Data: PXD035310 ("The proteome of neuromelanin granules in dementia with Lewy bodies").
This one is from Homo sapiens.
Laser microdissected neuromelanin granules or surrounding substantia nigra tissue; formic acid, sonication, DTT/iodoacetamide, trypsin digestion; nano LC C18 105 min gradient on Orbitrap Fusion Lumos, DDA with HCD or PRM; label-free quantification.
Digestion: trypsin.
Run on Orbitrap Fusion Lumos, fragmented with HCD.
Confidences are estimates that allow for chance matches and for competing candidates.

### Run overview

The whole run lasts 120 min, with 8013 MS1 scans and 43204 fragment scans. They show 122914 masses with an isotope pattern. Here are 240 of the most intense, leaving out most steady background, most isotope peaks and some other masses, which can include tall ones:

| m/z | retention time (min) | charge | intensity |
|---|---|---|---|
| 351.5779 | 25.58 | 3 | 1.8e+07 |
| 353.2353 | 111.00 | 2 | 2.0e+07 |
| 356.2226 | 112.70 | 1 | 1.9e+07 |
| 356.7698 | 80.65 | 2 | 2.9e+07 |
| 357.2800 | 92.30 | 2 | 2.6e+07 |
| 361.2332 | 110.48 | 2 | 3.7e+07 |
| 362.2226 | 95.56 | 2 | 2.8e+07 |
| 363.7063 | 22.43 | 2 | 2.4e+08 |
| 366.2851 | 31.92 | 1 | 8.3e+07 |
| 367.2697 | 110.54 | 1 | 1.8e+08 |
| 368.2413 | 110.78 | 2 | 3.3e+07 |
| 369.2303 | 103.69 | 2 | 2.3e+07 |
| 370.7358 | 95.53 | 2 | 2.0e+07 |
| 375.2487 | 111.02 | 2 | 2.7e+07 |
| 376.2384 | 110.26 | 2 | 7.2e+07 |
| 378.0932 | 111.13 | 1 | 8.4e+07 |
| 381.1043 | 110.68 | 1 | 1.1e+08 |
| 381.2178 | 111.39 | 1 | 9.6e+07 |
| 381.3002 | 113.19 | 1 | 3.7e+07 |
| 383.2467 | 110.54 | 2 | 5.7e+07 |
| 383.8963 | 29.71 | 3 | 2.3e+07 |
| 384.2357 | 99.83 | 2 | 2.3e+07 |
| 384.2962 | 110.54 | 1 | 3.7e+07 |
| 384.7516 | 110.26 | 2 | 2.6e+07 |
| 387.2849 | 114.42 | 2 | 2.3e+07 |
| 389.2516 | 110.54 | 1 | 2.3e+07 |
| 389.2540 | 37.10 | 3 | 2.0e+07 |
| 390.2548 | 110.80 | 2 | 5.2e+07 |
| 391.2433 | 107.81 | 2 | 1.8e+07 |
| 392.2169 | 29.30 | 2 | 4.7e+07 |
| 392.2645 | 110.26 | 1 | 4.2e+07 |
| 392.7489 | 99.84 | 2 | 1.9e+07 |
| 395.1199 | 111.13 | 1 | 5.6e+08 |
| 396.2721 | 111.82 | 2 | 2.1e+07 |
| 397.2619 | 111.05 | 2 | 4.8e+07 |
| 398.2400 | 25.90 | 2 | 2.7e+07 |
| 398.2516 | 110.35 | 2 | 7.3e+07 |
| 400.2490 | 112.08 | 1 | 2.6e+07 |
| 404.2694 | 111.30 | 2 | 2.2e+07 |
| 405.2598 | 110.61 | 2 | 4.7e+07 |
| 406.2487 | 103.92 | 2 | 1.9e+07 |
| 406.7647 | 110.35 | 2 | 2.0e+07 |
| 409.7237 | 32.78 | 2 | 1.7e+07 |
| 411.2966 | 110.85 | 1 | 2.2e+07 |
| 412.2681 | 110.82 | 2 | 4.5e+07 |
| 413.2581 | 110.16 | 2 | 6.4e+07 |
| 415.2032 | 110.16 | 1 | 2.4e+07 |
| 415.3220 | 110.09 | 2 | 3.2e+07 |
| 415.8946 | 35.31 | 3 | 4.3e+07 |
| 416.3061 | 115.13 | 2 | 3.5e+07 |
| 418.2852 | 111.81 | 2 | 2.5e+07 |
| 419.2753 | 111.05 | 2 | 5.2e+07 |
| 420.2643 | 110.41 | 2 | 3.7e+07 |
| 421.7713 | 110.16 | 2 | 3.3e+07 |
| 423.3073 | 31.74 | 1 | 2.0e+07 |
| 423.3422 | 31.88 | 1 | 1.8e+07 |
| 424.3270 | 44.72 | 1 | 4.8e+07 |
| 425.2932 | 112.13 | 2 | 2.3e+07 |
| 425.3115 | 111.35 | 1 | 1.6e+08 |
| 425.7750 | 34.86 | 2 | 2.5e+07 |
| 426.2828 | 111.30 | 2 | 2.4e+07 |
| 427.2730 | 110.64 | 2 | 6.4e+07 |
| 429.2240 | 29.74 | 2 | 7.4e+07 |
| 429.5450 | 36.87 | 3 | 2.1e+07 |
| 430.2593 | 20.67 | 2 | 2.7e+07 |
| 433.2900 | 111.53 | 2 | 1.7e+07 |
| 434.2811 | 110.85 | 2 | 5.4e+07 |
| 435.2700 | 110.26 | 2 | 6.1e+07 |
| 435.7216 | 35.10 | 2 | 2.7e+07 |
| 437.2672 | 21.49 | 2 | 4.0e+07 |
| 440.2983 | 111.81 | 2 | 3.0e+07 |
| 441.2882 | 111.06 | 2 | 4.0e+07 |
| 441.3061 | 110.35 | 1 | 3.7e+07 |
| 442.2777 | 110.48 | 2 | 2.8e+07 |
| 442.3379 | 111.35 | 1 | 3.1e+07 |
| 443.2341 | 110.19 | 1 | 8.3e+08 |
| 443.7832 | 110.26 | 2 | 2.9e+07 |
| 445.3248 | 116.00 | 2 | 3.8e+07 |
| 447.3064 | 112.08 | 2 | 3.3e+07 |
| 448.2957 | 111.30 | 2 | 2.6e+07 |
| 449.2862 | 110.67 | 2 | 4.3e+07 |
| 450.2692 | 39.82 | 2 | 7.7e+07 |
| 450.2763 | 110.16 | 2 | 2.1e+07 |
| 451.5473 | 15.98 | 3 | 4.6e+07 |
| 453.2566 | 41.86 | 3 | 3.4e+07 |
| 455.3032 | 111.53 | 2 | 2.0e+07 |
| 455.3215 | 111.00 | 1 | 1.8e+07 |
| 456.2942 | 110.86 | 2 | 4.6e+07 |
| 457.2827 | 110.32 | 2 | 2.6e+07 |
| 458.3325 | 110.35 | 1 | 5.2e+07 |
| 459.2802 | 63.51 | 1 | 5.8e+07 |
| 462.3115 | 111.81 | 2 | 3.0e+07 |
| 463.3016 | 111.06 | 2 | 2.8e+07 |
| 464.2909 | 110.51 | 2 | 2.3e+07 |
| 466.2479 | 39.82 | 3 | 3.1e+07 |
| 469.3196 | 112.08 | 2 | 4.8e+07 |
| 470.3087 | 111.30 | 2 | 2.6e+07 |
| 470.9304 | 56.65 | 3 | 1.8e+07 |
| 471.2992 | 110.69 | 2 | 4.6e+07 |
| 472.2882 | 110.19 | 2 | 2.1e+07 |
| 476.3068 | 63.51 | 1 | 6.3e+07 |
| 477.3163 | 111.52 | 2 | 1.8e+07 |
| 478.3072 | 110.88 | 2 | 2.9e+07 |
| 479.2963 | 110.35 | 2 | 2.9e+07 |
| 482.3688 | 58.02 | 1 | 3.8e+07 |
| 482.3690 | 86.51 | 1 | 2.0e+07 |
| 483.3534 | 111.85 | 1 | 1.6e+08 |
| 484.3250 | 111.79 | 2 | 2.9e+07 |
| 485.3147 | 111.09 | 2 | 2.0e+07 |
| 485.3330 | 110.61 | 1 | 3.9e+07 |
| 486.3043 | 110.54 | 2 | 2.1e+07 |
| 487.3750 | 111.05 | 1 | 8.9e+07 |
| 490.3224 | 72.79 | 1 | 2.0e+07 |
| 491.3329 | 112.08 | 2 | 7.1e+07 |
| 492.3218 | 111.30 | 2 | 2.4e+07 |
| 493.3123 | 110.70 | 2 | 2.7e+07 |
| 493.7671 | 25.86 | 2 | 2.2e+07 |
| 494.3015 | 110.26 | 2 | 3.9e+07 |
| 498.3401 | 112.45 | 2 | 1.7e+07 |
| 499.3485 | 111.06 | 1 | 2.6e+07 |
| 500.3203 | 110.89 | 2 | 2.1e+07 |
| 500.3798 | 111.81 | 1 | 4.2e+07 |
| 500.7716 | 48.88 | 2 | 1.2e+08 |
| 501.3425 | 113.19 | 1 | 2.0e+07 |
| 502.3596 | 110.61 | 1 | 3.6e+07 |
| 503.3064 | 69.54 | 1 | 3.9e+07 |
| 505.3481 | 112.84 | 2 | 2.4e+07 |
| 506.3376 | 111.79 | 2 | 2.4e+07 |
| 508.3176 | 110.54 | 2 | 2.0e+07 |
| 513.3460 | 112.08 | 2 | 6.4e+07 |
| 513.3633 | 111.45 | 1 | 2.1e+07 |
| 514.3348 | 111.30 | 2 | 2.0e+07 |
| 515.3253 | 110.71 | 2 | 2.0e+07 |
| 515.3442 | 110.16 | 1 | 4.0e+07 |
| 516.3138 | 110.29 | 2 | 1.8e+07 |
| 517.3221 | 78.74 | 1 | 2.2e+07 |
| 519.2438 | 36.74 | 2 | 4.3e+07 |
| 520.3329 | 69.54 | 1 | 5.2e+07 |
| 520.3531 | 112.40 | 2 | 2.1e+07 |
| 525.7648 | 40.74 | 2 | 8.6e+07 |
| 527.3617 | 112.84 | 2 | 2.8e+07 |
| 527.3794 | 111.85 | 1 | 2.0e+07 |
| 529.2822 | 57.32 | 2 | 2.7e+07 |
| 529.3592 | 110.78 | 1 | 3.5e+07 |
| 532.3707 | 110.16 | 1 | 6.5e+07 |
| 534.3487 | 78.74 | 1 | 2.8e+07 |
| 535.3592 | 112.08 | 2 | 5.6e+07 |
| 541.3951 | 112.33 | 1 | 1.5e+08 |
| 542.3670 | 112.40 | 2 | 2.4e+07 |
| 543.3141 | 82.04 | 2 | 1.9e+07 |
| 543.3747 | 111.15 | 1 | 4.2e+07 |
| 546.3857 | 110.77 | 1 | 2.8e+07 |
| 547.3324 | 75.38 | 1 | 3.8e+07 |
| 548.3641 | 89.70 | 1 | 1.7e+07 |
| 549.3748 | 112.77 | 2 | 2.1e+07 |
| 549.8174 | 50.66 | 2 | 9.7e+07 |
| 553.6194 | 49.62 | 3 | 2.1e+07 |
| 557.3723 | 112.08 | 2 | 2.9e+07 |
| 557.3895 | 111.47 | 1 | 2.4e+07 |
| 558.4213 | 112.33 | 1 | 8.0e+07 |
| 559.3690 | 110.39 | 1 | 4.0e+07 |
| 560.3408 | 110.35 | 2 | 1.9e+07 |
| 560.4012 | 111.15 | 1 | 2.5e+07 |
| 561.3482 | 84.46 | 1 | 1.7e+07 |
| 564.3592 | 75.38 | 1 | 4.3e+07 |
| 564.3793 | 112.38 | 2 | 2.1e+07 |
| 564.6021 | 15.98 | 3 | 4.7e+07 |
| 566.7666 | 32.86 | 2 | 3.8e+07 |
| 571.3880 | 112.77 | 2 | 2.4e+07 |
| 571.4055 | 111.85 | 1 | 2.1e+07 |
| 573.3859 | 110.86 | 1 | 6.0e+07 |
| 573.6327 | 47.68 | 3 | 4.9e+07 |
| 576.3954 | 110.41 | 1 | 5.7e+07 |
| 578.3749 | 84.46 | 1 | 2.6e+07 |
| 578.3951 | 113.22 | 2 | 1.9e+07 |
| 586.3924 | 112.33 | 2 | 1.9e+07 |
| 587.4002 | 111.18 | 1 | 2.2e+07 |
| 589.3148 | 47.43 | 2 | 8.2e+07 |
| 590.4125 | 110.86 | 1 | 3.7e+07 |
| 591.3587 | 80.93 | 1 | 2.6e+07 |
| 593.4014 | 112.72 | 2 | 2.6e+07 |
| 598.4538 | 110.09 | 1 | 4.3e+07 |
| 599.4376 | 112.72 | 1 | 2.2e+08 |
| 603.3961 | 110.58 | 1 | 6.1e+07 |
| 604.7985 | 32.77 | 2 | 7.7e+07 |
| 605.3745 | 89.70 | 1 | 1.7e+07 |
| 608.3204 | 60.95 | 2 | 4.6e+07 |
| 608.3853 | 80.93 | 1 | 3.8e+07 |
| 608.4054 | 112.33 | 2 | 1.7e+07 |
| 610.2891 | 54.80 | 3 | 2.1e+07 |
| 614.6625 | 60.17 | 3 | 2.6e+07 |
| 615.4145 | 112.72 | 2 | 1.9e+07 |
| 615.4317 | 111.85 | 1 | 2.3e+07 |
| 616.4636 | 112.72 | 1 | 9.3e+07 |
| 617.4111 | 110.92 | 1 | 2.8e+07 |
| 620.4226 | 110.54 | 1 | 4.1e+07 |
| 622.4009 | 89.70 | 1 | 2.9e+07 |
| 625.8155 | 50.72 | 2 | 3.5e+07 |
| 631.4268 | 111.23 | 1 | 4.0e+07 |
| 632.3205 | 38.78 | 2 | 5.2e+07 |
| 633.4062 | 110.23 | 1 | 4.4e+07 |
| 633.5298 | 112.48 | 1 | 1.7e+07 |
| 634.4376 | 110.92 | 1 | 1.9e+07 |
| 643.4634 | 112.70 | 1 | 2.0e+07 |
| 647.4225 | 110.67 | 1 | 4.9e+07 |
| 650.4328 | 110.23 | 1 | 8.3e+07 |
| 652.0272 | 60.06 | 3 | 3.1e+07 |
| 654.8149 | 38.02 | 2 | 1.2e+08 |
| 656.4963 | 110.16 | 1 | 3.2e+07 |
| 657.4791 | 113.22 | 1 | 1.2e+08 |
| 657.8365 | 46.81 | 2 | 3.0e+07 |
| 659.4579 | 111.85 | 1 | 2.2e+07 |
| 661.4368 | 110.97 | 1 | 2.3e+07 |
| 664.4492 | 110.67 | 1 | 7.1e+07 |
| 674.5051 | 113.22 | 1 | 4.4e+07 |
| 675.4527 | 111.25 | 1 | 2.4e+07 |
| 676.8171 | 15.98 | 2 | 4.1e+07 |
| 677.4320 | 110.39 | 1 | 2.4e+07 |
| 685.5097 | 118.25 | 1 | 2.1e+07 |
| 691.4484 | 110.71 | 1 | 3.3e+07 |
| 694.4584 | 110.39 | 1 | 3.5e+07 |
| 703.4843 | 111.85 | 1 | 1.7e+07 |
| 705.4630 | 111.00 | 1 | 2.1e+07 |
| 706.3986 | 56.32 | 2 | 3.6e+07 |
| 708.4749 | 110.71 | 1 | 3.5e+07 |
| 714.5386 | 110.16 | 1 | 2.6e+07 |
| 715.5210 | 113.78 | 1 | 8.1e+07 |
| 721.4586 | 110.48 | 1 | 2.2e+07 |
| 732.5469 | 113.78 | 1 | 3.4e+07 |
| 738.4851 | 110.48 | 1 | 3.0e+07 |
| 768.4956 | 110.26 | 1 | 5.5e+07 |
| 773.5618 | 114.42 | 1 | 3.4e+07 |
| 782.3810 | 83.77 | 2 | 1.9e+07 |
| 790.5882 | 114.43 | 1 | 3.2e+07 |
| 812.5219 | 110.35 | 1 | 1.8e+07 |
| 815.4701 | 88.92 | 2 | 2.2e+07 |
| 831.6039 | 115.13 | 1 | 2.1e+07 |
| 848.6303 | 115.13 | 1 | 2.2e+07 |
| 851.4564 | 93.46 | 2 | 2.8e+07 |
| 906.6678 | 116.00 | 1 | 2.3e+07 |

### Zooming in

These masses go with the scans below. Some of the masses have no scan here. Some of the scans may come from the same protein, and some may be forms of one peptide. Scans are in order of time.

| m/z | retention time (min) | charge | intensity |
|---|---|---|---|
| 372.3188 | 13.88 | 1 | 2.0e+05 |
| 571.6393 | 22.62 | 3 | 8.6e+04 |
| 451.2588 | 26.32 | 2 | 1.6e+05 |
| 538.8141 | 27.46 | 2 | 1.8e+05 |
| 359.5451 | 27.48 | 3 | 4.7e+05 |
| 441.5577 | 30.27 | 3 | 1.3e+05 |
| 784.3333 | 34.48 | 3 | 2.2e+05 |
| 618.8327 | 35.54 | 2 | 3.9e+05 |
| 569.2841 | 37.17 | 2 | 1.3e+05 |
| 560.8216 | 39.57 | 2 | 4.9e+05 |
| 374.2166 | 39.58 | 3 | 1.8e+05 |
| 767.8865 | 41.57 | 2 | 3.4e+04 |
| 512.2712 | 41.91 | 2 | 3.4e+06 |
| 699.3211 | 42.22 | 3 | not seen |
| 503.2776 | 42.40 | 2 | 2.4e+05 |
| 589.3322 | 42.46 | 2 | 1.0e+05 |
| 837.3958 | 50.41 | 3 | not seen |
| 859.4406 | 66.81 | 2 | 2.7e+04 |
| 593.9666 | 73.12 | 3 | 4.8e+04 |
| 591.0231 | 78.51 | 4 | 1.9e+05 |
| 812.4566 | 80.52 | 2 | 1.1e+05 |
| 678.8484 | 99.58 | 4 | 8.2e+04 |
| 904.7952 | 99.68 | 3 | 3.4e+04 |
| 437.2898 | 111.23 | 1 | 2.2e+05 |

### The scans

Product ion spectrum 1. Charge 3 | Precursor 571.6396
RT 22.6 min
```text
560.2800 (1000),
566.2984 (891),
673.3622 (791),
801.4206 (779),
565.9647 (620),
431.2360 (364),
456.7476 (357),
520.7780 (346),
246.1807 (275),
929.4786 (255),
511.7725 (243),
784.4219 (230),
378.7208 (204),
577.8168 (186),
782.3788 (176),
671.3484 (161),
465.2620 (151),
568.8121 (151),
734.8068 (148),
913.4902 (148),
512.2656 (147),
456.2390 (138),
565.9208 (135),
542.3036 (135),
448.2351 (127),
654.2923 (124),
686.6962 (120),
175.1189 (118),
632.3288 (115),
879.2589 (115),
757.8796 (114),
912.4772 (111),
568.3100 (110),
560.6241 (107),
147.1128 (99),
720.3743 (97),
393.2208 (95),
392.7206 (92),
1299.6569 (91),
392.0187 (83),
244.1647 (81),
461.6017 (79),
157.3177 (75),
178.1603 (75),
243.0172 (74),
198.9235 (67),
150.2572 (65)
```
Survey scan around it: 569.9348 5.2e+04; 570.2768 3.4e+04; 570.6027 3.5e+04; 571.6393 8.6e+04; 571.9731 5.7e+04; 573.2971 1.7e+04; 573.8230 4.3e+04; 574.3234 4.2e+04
Sequence: RKQEELQQLEQQR 0.99
Identified fragments: 560.2800 is y4 | 566.2984 is precursor-NH3+++ 13C | 673.3622 is y5 | 801.4206 is y6 | 565.9647 is precursor-NH3+++ | 431.2360 is y3 | 456.7476 is b7++ | 520.7780 is b8++ | 929.4786 is y7 | 511.7725 is b8-H2O++ | 671.3484 is b5 | 568.8121 is b9-H2O++ 13C | 512.2656 is b8-NH3++ | 456.2390 is y7-H2O++ | 542.3036 is b4 | 448.2351 is b7-NH3++ | 175.1189 is y1 | 568.3100 is b9-H2O++ | 392.7206 is b6++

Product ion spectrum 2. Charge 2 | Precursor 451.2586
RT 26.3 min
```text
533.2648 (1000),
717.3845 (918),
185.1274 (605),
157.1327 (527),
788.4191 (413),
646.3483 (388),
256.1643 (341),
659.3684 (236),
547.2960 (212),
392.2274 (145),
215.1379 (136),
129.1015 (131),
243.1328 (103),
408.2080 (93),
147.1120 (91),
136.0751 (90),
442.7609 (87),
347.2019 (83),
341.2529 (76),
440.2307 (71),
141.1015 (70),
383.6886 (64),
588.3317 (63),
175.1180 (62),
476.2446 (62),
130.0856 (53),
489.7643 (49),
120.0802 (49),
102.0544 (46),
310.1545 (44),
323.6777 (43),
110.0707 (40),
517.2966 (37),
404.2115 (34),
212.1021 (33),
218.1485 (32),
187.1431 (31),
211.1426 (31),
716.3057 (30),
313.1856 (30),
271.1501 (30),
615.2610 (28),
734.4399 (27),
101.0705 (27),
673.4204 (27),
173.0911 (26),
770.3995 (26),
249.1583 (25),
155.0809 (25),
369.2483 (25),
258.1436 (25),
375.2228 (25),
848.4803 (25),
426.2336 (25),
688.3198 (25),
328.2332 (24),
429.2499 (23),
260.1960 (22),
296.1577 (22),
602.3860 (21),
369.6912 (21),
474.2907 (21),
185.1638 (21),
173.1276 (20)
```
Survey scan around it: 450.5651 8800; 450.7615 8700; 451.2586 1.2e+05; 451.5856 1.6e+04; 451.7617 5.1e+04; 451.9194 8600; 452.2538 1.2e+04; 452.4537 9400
Sequence: LAAIGEATR 0.99
Identified fragments: 533.2648 is y5 | 717.3845 is y7 | 185.1274 is b2 | 157.1327 is a2 | 788.4191 is y8 | 646.3483 is y6 | 256.1643 is b3 | 347.2019 is y3 | 341.2529 is a4 | 175.1180 is y1 | 476.2446 is y4 | 102.0544 is imm E | 323.6777 is y6++ | 313.1856 is int(AAIG) | 173.0911 is int(AT) | 155.0809 is int(AT-H2O) | 369.2483 is b4
Apparently also in the isolation window: NRHPNFLVVEK/3 at m/z 451.59, with 147.1120 is y1 | 271.1501 is b2 | 375.2228 is y3 | 408.2080 is b3 | 474.2907 is y4 | 734.4399 is y6 | 848.4803 is y7

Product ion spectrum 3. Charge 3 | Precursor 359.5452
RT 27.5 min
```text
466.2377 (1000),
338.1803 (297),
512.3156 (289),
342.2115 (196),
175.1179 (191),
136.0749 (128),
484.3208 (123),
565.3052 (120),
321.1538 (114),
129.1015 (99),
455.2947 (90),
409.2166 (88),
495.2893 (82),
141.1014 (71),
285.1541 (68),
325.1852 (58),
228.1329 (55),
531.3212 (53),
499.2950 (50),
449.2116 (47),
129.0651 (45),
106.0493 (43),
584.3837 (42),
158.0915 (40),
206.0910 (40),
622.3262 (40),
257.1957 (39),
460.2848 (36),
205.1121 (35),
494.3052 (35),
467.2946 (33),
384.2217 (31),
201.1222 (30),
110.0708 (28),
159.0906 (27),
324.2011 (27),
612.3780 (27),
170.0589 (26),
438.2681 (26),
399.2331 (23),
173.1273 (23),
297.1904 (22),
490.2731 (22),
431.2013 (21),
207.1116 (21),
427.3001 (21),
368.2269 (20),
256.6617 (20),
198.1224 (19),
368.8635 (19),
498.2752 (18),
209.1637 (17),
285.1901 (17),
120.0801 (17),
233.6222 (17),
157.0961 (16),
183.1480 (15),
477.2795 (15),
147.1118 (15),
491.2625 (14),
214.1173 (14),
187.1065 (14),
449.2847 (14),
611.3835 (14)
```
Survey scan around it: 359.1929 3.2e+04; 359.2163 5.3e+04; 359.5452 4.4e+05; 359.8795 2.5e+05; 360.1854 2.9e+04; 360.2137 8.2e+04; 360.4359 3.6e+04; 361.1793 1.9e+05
Sequence: KVNLGVGAYR 0.99
Identified fragments: 466.2377 is y4 | 338.1803 is y2 | 512.3156 is b5 | 342.2115 is b3 | 175.1179 is y1 | 136.0749 is imm Y | 484.3208 is a5 | 565.3052 is y5 | 321.1538 is y2-NH3 | 129.1015 is int(GV-CO) | 455.2947 is b4 | 409.2166 is y3 | 495.2893 is b5-NH3 | 285.1541 is int(NLG) | 325.1852 is b3-NH3 | 228.1329 is int(NL) | 449.2116 is y4-NH3 | 129.0651 is int(GA) | 158.0915 is y1-NH3 | 622.3262 is y6 | 205.1121 is y3++ | 494.3052 is b5-H2O | 384.2217 is int(VNLG) | 324.2011 is b3-H2O | 438.2681 is b4-NH3 | 297.1904 is b6-H2O++ | 427.3001 is a4 | 256.6617 is b5++ | 233.6222 is y4++ | 157.0961 is int(GV) | 214.1173 is int(VN) | 611.3835 is b6

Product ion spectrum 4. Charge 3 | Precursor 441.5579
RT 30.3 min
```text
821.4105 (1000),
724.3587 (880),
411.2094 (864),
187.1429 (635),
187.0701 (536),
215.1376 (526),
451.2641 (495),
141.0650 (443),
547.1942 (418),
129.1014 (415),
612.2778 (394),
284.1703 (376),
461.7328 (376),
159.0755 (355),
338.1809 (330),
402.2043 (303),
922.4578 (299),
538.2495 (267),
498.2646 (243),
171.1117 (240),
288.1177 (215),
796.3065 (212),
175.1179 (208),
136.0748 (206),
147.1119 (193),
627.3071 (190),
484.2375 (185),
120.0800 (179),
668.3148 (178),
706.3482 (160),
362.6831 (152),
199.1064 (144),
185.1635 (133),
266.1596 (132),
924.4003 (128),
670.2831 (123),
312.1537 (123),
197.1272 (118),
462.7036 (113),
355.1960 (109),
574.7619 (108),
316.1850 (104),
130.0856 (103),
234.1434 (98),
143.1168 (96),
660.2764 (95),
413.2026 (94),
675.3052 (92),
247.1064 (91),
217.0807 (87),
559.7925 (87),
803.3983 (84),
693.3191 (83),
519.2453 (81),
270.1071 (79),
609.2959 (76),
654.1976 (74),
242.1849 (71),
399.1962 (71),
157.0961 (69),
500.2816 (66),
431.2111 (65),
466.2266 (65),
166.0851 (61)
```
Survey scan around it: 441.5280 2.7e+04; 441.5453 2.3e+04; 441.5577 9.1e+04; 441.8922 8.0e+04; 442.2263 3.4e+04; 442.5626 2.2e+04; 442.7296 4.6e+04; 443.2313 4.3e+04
Sequence: ADTLTPPEVDHK 0.99
Identified fragments: 821.4105 is y7 | 724.3587 is y6 | 411.2094 is y7++ | 187.1429 is int(TL-CO) | 187.0701 is b2 | 215.1376 is int(TL) | 129.1014 is y1-H2O | 284.1703 is y2 | 461.7328 is y8++ | 159.0755 is a2 | 402.2043 is y7-H2O++ | 922.4578 is y8 | 538.2495 is int(PPEVD) | 498.2646 is y4 | 171.1117 is int(TP-CO) | 288.1177 is b3 | 147.1119 is y1 | 627.3071 is y5 | 484.2375 is b5-H2O | 706.3482 is y6-H2O | 362.6831 is y6++ | 199.1064 is int(TP) | 266.1596 is y2-H2O | 197.1272 is int(TL-H2O) | 316.1850 is int(TLT) | 130.0856 is y1-NH3 | 675.3052 is int(PPEVDH) | 217.0807 is int(DT) | 559.7925 is y10-H2O++ | 803.3983 is y7-H2O | 270.1071 is b3-H2O | 609.2959 is y5-H2O | 399.1962 is y3 | 431.2111 is int(DTLT)

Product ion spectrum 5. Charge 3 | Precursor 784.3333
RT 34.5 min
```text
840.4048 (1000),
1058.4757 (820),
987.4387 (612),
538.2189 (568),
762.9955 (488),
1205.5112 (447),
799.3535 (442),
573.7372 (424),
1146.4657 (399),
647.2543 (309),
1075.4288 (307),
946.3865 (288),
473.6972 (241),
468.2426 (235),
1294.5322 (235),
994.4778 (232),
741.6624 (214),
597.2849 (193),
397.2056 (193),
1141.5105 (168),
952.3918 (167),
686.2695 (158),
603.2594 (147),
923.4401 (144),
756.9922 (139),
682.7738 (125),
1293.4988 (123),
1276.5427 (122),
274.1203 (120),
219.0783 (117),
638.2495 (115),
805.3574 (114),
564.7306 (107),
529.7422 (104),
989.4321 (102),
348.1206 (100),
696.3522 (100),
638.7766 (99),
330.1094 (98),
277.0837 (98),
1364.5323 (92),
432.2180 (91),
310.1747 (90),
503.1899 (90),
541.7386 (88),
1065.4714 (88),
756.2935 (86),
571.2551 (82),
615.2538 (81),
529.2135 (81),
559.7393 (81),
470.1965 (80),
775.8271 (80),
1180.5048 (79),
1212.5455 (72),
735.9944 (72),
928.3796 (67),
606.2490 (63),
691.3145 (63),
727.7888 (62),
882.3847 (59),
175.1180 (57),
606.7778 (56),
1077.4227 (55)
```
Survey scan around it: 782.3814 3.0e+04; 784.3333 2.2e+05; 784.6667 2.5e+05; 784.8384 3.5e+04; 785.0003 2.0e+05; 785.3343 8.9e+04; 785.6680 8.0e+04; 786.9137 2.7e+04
Sequence: ASSHSTDLM[Oxidation]EAMAM[Dioxidation]GSVEASYK 0.80; ASSHSTDLM[Oxidation]EAM[Dioxidation]AMGSVEASYK 0.10
Identified fragments (top candidate): 840.4048 is y8 | 538.2189 is b10++ | 762.9955 is precursor-CH4SO+++ | 1205.5112 is y11 | 799.3535 is b8 | 573.7372 is b11++ | 1146.4657 is b11 | 1075.4288 is b10 | 946.3865 is b9 | 473.6972 is b9++ | 468.2426 is y4 | 597.2849 is y5 | 397.2056 is y3 | 686.2695 is b7 | 603.2594 is y11++ | 1276.5427 is y12 | 274.1203 is int(AMA) | 564.7306 is b11-H2O++ | 348.1206 is int(M[Oxidation]EA) | 696.3522 is y6 | 638.7766 is y12++ | 330.1094 is int(M[Oxidation]EA-H2O) | 277.0837 is int(M[Oxidation]E) | 310.1747 is y2 | 756.2935 is b14++ | 529.2135 is b10-H2O++ | 470.1965 is b5 | 928.3796 is b9-H2O | 882.3847 is b9-CH4SO

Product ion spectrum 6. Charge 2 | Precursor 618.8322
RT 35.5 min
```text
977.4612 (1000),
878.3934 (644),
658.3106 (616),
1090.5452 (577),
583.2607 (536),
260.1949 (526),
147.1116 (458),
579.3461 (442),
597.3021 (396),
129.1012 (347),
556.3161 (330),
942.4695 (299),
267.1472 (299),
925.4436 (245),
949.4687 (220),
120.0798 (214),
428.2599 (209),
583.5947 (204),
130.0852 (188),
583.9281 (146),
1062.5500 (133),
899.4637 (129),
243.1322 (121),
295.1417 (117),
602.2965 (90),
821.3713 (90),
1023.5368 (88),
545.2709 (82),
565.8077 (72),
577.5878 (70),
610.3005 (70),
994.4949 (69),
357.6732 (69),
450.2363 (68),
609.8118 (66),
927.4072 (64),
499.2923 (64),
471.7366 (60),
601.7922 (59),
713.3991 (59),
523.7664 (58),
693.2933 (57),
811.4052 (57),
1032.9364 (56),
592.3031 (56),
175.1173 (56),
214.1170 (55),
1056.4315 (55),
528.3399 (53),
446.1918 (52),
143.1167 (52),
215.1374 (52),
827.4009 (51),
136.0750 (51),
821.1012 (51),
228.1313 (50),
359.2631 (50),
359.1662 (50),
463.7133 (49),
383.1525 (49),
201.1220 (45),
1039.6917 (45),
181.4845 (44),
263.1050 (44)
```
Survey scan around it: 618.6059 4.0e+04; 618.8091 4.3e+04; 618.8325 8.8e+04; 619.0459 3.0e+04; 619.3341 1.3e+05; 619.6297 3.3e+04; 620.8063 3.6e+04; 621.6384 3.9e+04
Sequence: [Carbamidomethyl]-RLSEDYGVLK 0.70; RLSED[Carbamidomethyl]YGVLK 0.05; RLSE[Carbamidomethyl]DYGVLK 0.05
Identified fragments (top candidate): 977.4612 is b8 | 878.3934 is b7 | 658.3106 is b5 | 1090.5452 is b9 | 260.1949 is y2 | 147.1116 is y1 | 579.3461 is y5 | 129.1012 is y1-H2O | 949.4687 is a8 | 130.0852 is y1-NH3 | 1062.5500 is a9 | 821.3713 is b6 | 1023.5368 is y9 | 136.0750 is imm Y | 359.2631 is y3 | 201.1220 is int(LS)

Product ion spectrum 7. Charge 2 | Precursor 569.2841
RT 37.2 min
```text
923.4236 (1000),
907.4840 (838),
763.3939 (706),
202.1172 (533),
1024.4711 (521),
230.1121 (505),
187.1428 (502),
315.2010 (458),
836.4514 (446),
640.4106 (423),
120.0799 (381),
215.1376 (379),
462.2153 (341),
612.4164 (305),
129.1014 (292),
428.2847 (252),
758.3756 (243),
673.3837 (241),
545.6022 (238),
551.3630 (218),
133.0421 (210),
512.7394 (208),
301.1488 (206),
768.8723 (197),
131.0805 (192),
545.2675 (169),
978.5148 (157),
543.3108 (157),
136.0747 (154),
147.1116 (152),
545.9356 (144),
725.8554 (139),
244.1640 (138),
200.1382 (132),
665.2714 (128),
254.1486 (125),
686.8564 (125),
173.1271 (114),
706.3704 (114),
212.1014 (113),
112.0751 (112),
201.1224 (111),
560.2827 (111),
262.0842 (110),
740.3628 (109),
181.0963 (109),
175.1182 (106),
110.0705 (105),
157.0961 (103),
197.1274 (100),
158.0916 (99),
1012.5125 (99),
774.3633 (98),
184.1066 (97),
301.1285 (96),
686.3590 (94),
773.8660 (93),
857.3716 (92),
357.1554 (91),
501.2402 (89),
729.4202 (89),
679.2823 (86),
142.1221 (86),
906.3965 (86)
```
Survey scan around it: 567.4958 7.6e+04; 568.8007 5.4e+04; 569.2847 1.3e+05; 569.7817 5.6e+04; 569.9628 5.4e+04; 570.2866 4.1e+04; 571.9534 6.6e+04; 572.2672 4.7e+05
Sequence: ITC[Carbamidomethyl]GYDLPAK 0.99
Identified fragments: 923.4236 is y8 | 763.3939 is y7 | 1024.4711 is y9 | 187.1428 is a2 | 315.2010 is y3 | 215.1376 is b2 | 462.2153 is y8++ | 129.1014 is y1-H2O | 428.2847 is y4 | 133.0421 is imm C(cam) | 512.7394 is y9++ | 543.3108 is y5 | 136.0747 is imm Y | 147.1116 is y1 | 200.1382 is y2-H2O | 706.3704 is y6 | 201.1224 is y2-NH3 | 197.1274 is b2-H2O | 357.1554 is b3-H2O | 906.3965 is y8-NH3

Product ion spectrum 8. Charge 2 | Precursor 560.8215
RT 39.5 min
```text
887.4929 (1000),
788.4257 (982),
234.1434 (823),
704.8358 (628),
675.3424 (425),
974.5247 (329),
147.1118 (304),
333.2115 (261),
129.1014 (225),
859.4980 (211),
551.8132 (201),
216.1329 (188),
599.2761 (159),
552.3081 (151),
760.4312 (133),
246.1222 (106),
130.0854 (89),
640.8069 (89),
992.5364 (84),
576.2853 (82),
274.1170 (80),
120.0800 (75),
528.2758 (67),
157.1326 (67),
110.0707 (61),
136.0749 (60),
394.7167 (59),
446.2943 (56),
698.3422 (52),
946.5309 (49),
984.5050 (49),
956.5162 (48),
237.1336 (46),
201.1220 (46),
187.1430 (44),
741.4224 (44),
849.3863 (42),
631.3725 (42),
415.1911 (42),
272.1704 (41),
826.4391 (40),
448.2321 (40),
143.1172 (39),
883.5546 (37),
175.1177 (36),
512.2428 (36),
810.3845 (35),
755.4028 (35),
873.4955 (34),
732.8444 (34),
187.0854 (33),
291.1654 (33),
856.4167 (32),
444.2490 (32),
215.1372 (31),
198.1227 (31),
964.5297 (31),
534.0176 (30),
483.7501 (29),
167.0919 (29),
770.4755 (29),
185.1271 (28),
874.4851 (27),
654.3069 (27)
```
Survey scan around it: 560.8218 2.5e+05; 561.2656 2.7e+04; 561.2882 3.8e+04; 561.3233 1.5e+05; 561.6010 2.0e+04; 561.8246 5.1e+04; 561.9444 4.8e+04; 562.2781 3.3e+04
Sequence: REELFIVSK 0.99
Identified fragments: 887.4929 is b7 | 788.4257 is b6 | 234.1434 is y2 | 675.3424 is b5 | 974.5247 is b8 | 147.1118 is y1 | 333.2115 is y3 | 129.1014 is y1-H2O | 859.4980 is a7 | 551.8132 is precursor-H2O++ | 216.1329 is y2-H2O | 552.3081 is precursor-NH3++ | 760.4312 is a6 | 130.0854 is y1-NH3 | 120.0800 is imm F | 528.2758 is b4 | 394.7167 is b6++ | 446.2943 is y4 | 946.5309 is a8 | 956.5162 is b8-H2O | 415.1911 is b3 | 444.2490 is b7++ | 215.1372 is y4-NH3++ | 964.5297 is y8

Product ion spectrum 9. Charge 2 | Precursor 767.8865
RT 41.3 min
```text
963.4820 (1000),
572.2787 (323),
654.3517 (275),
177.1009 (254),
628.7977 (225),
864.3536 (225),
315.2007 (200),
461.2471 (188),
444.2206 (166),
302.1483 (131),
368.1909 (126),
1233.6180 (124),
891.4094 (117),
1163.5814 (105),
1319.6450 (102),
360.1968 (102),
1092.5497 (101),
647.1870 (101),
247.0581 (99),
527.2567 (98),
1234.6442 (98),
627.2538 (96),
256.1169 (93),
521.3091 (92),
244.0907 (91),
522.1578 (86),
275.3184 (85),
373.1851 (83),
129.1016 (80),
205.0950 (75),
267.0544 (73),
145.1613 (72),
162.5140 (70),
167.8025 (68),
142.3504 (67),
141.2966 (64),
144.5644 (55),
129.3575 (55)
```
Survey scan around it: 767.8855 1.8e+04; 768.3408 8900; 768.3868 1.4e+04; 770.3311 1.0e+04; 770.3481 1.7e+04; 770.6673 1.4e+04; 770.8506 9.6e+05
Sequence: [Carbamidomethyl]-FPAAQPPDPNQPAK 0.85
Identified fragments: 963.4820 is y9 | 572.2787 is b5 | 654.3517 is y6 | 177.1009 is a1 | 315.2007 is y3 | 444.2206 is b4 | 302.1483 is b2 | 368.1909 is int(PAAQ) | 1233.6180 is y12 | 373.1851 is b3 | 129.1016 is y1-H2O | 205.0950 is b1

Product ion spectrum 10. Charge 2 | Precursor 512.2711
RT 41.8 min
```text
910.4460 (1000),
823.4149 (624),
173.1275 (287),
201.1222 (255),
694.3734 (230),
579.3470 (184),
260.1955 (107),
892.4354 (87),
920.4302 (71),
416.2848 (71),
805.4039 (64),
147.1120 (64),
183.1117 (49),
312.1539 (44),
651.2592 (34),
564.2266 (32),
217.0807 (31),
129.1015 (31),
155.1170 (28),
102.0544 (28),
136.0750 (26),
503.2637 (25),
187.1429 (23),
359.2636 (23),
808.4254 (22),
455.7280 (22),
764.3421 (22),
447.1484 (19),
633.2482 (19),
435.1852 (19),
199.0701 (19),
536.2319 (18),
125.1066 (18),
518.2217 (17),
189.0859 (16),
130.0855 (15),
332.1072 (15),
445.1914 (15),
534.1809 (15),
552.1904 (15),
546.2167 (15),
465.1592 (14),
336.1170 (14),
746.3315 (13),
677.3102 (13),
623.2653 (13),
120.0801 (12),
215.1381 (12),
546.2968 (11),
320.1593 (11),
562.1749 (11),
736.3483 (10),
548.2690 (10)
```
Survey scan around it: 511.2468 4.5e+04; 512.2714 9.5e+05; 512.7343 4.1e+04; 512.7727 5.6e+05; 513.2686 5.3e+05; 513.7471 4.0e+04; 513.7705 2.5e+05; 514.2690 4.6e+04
Sequence: LSEDYGVLK 0.99
Identified fragments: 910.4460 is y8 | 823.4149 is y7 | 173.1275 is a2 | 201.1222 is b2 | 694.3734 is y6 | 579.3470 is y5 | 260.1955 is y2 | 892.4354 is y8-H2O | 416.2848 is y4 | 805.4039 is y7-H2O | 147.1120 is y1 | 183.1117 is b2-H2O | 312.1539 is b3-H2O | 217.0807 is int(SE) | 129.1015 is y1-H2O | 102.0544 is imm E | 136.0750 is imm Y | 503.2637 is precursor-H2O++ | 359.2636 is y3 | 455.7280 is y8++ | 764.3421 is b7 | 435.1852 is int(DYGV) | 199.0701 is int(SE-H2O) | 189.0859 is int(SE-CO) | 130.0855 is y1-NH3 | 332.1072 is int(SED) | 445.1914 is b4 | 465.1592 is int(EDYG) | 336.1170 is int(DYG) | 746.3315 is b7-H2O | 320.1593 is int(YGV) | 736.3483 is a7

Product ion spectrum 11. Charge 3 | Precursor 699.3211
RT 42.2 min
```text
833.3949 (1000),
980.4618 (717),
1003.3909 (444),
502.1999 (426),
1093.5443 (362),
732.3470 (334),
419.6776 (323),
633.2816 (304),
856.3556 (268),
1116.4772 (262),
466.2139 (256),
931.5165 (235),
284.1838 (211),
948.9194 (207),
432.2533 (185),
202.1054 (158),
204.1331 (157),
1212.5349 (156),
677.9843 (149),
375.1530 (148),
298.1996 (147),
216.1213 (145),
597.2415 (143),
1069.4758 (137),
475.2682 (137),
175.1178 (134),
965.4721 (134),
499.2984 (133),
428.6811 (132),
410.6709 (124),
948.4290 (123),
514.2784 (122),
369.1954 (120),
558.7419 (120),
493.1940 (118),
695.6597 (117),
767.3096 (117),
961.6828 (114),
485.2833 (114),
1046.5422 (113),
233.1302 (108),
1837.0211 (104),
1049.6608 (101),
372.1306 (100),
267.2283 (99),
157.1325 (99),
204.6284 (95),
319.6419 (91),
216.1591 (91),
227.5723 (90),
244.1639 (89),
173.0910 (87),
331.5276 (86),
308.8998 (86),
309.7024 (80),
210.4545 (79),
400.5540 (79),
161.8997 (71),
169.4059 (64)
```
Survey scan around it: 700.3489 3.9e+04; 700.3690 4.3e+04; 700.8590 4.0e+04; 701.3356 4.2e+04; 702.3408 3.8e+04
Sequence: M[Oxidation]HSPQTSAM[Oxidation]LFTVDNEAGK 0.99
Identified fragments: 833.3949 is y8 | 980.4618 is y9 | 1003.3909 is b9 | 502.1999 is b9++ | 1093.5443 is y10 | 732.3470 is y7 | 419.6776 is b8-H2O++ | 633.2816 is y6 | 856.3556 is b8 | 1116.4772 is b10 | 204.1331 is y2 | 677.9843 is precursor-CH4SO+++ | 597.2415 is b5 | 428.6811 is b8++ | 558.7419 is b10++ | 493.1940 is b9-H2O++ | 767.3096 is b7-H2O | 372.1306 is b3

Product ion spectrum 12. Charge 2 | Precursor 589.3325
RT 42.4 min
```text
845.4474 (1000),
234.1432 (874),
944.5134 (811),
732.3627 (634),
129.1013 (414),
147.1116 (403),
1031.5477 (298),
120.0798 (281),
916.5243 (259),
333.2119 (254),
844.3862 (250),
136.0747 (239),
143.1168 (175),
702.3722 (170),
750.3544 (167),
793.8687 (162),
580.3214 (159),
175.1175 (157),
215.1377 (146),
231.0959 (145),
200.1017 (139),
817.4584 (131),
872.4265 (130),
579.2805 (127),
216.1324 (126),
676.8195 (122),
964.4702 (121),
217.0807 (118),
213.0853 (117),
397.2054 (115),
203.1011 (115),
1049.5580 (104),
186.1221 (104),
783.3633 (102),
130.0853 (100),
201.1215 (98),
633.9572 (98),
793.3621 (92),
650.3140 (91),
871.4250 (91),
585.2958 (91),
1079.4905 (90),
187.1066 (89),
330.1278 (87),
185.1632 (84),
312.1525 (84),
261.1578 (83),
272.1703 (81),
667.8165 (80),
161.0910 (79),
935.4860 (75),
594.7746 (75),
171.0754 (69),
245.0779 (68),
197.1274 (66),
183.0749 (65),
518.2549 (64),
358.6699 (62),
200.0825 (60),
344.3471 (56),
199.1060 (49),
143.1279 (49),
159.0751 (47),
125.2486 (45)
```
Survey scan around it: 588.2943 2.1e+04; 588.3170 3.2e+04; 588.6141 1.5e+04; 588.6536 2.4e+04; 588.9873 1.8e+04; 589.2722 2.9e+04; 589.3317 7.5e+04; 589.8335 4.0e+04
Sequence: [Carbamidomethyl]-REELFIVSK 0.40; RE[Carbamidomethyl]ELFIVSK 0.15; REE[Carbamidomethyl]LFIVSK 0.10
Identified fragments (top candidate): 845.4474 is b6 | 234.1432 is y2 | 944.5134 is b7 | 732.3627 is b5 | 129.1013 is y1-H2O | 147.1116 is y1 | 1031.5477 is b8 | 120.0798 is imm F | 916.5243 is a7 | 333.2119 is y3 | 580.3214 is precursor-H2O++ | 215.1377 is y4-NH3++ | 216.1324 is y2-H2O | 130.0853 is y1-NH3 | 585.2958 is b4 | 187.1066 is int(VS) | 261.1578 is int(LF)

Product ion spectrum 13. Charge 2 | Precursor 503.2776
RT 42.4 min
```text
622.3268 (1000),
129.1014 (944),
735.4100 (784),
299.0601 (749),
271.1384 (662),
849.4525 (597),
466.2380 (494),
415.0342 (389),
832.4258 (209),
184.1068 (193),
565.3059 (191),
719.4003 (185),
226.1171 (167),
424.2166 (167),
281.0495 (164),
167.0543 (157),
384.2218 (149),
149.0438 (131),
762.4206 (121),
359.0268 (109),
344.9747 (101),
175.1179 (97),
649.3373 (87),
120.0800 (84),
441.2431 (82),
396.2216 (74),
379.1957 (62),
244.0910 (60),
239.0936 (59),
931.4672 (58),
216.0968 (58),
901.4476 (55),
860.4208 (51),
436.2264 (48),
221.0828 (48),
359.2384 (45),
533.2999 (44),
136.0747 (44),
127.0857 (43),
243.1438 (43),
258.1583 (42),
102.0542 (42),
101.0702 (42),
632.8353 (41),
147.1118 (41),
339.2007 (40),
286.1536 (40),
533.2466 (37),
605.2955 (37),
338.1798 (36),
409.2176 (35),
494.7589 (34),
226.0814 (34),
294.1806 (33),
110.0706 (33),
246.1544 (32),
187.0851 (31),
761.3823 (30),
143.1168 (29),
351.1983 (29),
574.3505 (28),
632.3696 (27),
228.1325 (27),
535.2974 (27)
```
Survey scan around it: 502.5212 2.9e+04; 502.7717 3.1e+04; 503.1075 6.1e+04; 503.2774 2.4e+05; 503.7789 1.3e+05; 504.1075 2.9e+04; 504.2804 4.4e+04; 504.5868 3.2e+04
Against scan 3, this peptide measures about 71.07 Da lighter. Recurring here: that scan's y1, y2, y3, y4, y5 and y6. Shifted by that mass: scan 3's b3 to 271.1384 (b2 here), b4 to 384.2218 (b3 here), b5 to 441.2431 (b4 here).
Sequence: [Carbamidomethyl]-VNLGVGAYR 0.90
Identified fragments: 622.3268 is y6 | 129.1014 is a1 | 735.4100 is y7 | 271.1384 is b2 | 849.4525 is y8 | 466.2380 is y4 | 832.4258 is y8-NH3 | 565.3059 is y5 | 424.2166 is b4-NH3 | 384.2218 is b3 | 175.1179 is y1 | 441.2431 is b4 | 136.0747 is imm Y | 243.1438 is a2 | 605.2955 is y6-NH3 | 338.1798 is y2 | 409.2176 is y3 | 494.7589 is precursor-NH3++ | 228.1325 is int(NL)

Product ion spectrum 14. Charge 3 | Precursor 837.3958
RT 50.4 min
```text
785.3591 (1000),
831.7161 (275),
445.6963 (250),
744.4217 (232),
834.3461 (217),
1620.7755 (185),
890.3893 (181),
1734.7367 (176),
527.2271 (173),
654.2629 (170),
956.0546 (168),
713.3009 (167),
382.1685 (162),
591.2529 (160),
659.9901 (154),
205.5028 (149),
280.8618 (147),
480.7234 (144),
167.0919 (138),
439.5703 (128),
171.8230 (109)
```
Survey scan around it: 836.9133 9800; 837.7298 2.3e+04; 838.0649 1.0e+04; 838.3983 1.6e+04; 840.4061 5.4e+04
Sequence: [Carbamidomethyl]-HIDC[Carbamidomethyl]AHVYQNENEVGVAIQEK 0.25; H[Carbamidomethyl]IDC[Carbamidomethyl]AHVYQNENEVGVAIQEK 0.10
Identified fragments (top candidate): 831.7161 is precursor-NH3+++ | 445.6963 is b7++ | 744.4217 is y7 | 834.3461 is b13++ | 1620.7755 is y14 | 890.3893 is b7 | 527.2271 is b8++ | 654.2629 is b5 | 591.2529 is b9++ | 167.0919 is a1

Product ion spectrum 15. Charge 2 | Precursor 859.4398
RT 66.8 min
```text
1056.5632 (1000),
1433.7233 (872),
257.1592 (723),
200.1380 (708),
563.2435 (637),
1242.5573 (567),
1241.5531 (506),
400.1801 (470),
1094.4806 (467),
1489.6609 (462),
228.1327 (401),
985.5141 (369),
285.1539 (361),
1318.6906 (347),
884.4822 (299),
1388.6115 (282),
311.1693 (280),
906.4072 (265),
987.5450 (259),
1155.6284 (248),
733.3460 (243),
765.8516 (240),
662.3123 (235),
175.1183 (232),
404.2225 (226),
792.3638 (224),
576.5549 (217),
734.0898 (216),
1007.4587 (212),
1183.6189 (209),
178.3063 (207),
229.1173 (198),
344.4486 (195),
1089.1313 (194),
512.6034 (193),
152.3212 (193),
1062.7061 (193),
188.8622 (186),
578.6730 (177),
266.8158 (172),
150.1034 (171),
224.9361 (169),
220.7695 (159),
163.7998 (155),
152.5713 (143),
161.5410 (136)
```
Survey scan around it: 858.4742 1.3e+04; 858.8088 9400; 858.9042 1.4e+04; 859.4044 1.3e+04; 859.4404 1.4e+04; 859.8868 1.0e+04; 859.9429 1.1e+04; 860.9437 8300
Sequence: [Carbamidomethyl]-NLDYVATSIHEAVTK 0.35
Identified fragments: 1056.5632 is y10 | 1433.7233 is y13 | 257.1592 is a2 | 563.2435 is b4 | 400.1801 is b3 | 285.1539 is b2 | 1318.6906 is y12 | 884.4822 is y8 | 1155.6284 is y11 | 733.3460 is b6 | 662.3123 is b5

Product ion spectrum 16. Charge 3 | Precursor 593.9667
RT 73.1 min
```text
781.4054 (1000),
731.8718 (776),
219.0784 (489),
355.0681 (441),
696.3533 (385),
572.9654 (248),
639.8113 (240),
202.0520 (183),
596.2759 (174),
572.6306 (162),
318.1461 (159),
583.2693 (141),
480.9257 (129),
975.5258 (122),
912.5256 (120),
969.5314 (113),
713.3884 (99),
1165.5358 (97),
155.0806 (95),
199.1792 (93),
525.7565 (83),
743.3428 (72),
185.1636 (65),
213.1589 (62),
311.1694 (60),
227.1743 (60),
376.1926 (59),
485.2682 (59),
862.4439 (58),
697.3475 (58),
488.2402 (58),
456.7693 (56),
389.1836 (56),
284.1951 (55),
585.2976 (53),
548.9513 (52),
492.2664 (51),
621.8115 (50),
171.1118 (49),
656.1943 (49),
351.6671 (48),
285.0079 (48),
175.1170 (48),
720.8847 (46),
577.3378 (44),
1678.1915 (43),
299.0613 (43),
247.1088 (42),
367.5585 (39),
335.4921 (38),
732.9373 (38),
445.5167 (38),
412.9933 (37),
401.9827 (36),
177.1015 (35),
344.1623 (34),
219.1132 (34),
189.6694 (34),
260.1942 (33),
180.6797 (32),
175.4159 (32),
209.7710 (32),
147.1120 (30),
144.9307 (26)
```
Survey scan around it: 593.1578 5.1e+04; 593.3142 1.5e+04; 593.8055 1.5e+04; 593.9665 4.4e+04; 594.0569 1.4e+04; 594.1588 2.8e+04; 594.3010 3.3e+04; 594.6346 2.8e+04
Sequence: AM[Oxidation]VALIDVFH[Carbamidomethyl]QYSGR 0.25
Identified fragments: 781.4054 is y13++ | 731.8718 is y12++ | 219.0784 is b2 | 696.3533 is y11++ | 572.9654 is precursor-CH4SO+++ 13C | 639.8113 is y10++ | 572.6306 is precursor-CH4SO+++ | 318.1461 is b3 | 583.2693 is y9++ | 1165.5358 is y9 | 155.0806 is b2-CH4SO | 199.1792 is int(LI-CO) | 525.7565 is y8++ | 227.1743 is int(LI) | 389.1836 is b4 | 284.1951 is int(VAL) | 171.1118 is int(VA) | 175.1170 is y1 | 247.1088 is int(M[Oxidation]V) | 219.1132 is int(M[Oxidation]V-CO)

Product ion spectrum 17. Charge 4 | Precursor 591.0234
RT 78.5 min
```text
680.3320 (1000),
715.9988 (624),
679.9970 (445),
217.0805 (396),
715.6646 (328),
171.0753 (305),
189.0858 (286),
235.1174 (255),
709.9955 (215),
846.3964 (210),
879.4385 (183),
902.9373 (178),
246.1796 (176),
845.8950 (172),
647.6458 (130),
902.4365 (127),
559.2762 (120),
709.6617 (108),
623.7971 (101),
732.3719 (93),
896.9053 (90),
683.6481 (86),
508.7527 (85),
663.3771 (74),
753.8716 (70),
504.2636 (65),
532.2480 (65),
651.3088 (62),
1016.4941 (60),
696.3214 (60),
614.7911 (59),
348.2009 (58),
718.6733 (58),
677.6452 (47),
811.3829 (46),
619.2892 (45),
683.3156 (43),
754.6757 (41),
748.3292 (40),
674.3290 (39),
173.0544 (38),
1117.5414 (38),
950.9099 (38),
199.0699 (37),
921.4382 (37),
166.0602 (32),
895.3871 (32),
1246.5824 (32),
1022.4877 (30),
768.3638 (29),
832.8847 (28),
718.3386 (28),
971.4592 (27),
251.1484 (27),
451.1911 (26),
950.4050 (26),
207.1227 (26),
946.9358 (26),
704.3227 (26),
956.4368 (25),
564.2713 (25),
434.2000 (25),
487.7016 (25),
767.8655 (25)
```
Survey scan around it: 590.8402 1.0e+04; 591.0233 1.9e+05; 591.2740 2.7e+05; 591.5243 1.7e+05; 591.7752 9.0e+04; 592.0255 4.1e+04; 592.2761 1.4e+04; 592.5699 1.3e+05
Sequence: no confident match

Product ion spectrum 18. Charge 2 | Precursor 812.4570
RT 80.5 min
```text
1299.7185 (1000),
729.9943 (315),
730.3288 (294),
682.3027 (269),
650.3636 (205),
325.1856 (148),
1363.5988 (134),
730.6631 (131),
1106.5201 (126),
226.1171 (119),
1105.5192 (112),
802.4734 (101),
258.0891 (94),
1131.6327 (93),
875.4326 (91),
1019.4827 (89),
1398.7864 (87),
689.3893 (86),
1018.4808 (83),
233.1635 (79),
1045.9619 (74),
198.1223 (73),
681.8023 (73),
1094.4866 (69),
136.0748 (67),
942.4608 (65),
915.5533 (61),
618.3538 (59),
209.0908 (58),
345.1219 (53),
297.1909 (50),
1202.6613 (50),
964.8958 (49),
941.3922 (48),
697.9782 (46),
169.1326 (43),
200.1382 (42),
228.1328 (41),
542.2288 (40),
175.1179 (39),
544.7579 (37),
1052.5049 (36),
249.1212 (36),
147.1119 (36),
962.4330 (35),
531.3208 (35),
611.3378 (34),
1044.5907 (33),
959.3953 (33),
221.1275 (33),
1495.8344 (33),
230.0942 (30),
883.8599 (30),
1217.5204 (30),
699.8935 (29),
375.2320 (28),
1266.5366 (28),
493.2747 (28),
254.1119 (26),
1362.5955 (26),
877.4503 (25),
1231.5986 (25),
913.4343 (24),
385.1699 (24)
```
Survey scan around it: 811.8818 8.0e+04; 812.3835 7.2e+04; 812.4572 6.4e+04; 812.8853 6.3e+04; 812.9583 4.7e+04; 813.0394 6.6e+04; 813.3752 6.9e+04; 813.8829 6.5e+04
Sequence: [Carbamidomethyl]-APVPASELLASGVLSR 0.85
Identified fragments: 1299.7185 is y13 | 650.3636 is y13++ | 325.1856 is b3 | 226.1171 is b2 | 802.4734 is y8 | 1131.6327 is y11 | 1398.7864 is y14 | 689.3893 is y7 | 198.1223 is a2 | 915.5533 is y9 | 618.3538 is y6 | 297.1909 is a3 | 1202.6613 is y12 | 175.1179 is y1 | 531.3208 is y5 | 611.3378 is int(PASELL) | 1044.5907 is y10 | 1495.8344 is y15 | 699.8935 is y14++ | 375.2320 is y3 | 493.2747 is b5 | 385.1699 is int(PASE)

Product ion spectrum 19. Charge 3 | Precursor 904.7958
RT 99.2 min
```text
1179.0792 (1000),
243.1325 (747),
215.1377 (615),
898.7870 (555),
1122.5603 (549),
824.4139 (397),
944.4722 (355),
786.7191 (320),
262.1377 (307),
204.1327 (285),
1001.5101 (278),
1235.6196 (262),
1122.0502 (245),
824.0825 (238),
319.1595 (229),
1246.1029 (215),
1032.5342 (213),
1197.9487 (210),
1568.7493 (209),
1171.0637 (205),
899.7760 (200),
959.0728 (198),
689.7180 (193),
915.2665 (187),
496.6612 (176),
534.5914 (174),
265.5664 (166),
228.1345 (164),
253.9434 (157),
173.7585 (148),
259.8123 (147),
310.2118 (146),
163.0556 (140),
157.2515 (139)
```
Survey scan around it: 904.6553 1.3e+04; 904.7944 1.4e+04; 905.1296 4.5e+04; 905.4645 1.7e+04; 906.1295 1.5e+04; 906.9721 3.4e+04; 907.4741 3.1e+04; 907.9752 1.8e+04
Sequence: none found

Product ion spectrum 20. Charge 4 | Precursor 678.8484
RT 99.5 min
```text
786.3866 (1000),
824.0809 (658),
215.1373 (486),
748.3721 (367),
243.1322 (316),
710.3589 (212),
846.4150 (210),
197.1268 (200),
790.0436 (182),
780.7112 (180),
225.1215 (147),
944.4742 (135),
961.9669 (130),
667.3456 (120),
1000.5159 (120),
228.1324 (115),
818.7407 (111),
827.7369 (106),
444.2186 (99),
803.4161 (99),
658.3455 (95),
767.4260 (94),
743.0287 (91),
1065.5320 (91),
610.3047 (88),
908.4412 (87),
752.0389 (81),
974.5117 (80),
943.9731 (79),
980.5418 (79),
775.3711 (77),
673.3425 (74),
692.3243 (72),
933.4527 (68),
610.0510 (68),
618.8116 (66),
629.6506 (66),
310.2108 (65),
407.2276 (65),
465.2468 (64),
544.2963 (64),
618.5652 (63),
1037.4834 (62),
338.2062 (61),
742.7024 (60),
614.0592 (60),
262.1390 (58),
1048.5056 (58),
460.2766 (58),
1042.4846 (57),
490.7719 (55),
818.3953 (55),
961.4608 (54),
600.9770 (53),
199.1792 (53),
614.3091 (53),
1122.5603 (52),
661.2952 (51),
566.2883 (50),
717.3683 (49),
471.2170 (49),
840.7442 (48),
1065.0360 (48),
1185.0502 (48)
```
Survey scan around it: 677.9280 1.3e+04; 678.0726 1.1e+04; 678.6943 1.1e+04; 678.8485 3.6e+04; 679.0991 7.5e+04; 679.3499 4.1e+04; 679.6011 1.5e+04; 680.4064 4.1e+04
Sequence: ELINNELSH[Carbamidomethyl]FLEEIKEQEVVDK 0.70
Identified fragments: 786.3866 is y19+++ | 824.0809 is y20+++ | 215.1373 is a2 | 748.3721 is y18+++ | 243.1322 is b2 | 710.3589 is y17+++ | 846.4150 is y7 | 225.1215 is b2-H2O | 944.4742 is y15++ 13C | 667.3456 is y16+++ | 1000.5159 is y16++ | 228.1324 is int(IN) | 803.4161 is y13++ | 1065.5320 is y17++ 13C | 974.5117 is y8 | 943.9731 is y15++ | 673.3425 is y11++ | 629.6506 is y15+++ | 544.2963 is y9++ | 338.2062 is b3-H2O | 262.1390 is y2 | 460.2766 is y4 | 566.2883 is b5-H2O | 717.3683 is y6 | 471.2170 is int(INNE) | 1065.0360 is y17++

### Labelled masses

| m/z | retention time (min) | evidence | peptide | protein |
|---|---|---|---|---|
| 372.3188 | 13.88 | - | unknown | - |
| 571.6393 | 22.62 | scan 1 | RKQEELQQLEQQR | PLEC |
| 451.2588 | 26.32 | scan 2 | LAAIGEATR | PLEC |
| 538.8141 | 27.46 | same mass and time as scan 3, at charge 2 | KVNLGVGAYR | GOT1 |
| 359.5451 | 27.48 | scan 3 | KVNLGVGAYR | GOT1 |
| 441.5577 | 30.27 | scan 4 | ADTLTPPEVDHK | SEPTIN4 |
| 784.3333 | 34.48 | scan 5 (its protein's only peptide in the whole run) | ASSHSTDLM[Oxidation]EAMAM[Dioxidation]GSVEASYK (site uncertain) | PKM (rests on one peptide) |
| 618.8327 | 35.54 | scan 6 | [Carbamidomethyl]-RLSEDYGVLK (uncertain) | PRDX2, if the peptide is right |
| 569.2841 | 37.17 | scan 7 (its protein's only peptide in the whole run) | ITC[Carbamidomethyl]GYDLPAK | MACROD2 (rests on one peptide) |
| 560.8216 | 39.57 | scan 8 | REELFIVSK | AKR1B1 |
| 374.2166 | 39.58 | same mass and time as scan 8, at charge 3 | REELFIVSK | AKR1B1 |
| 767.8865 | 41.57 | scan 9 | [Carbamidomethyl]-FPAAQPPDPNQPAK | DMTN |
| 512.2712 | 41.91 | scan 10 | LSEDYGVLK | PRDX2 |
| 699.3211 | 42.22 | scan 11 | M[Oxidation]HSPQTSAM[Oxidation]LFTVDNEAGK | AARS1 |
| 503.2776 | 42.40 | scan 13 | [Carbamidomethyl]-VNLGVGAYR | GOT1 |
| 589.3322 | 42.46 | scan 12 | [Carbamidomethyl]-REELFIVSK (only a guess) | AKR1B1, if the peptide is right |
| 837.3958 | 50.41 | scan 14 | [Carbamidomethyl]-HIDC[Carbamidomethyl]AHVYQNENEVGVAIQEK (only a guess) | AKR1B1, if the peptide is right |
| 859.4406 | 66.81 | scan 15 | [Carbamidomethyl]-NLDYVATSIHEAVTK (only a guess) | GOT1, if the peptide is right |
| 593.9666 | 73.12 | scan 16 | AM[Oxidation]VALIDVFH[Carbamidomethyl]QYSGR (only a guess) | S100B, if the peptide is right |
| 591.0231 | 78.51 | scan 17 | unknown | - |
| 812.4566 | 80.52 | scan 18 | [Carbamidomethyl]-APVPASELLASGVLSR | PLEC |
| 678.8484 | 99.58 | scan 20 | ELINNELSH[Carbamidomethyl]FLEEIKEQEVVDK (uncertain) | S100B, if the peptide is right |
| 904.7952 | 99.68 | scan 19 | unknown | - |
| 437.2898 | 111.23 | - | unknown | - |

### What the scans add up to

- Scans 1, 2 and 18: 3 peptides of Plectin (PLEC, Q15149). These scans cover residues 1976-1984, 2705-2717 and 3447-3462 of its 4684 residues.
- Scans 3 and 13: 2 peptides of Aspartate aminotransferase, cytoplasmic (GOT1, P17174). These scans cover residues 33-42 of its 413 residues. Scan 15 may belong here too.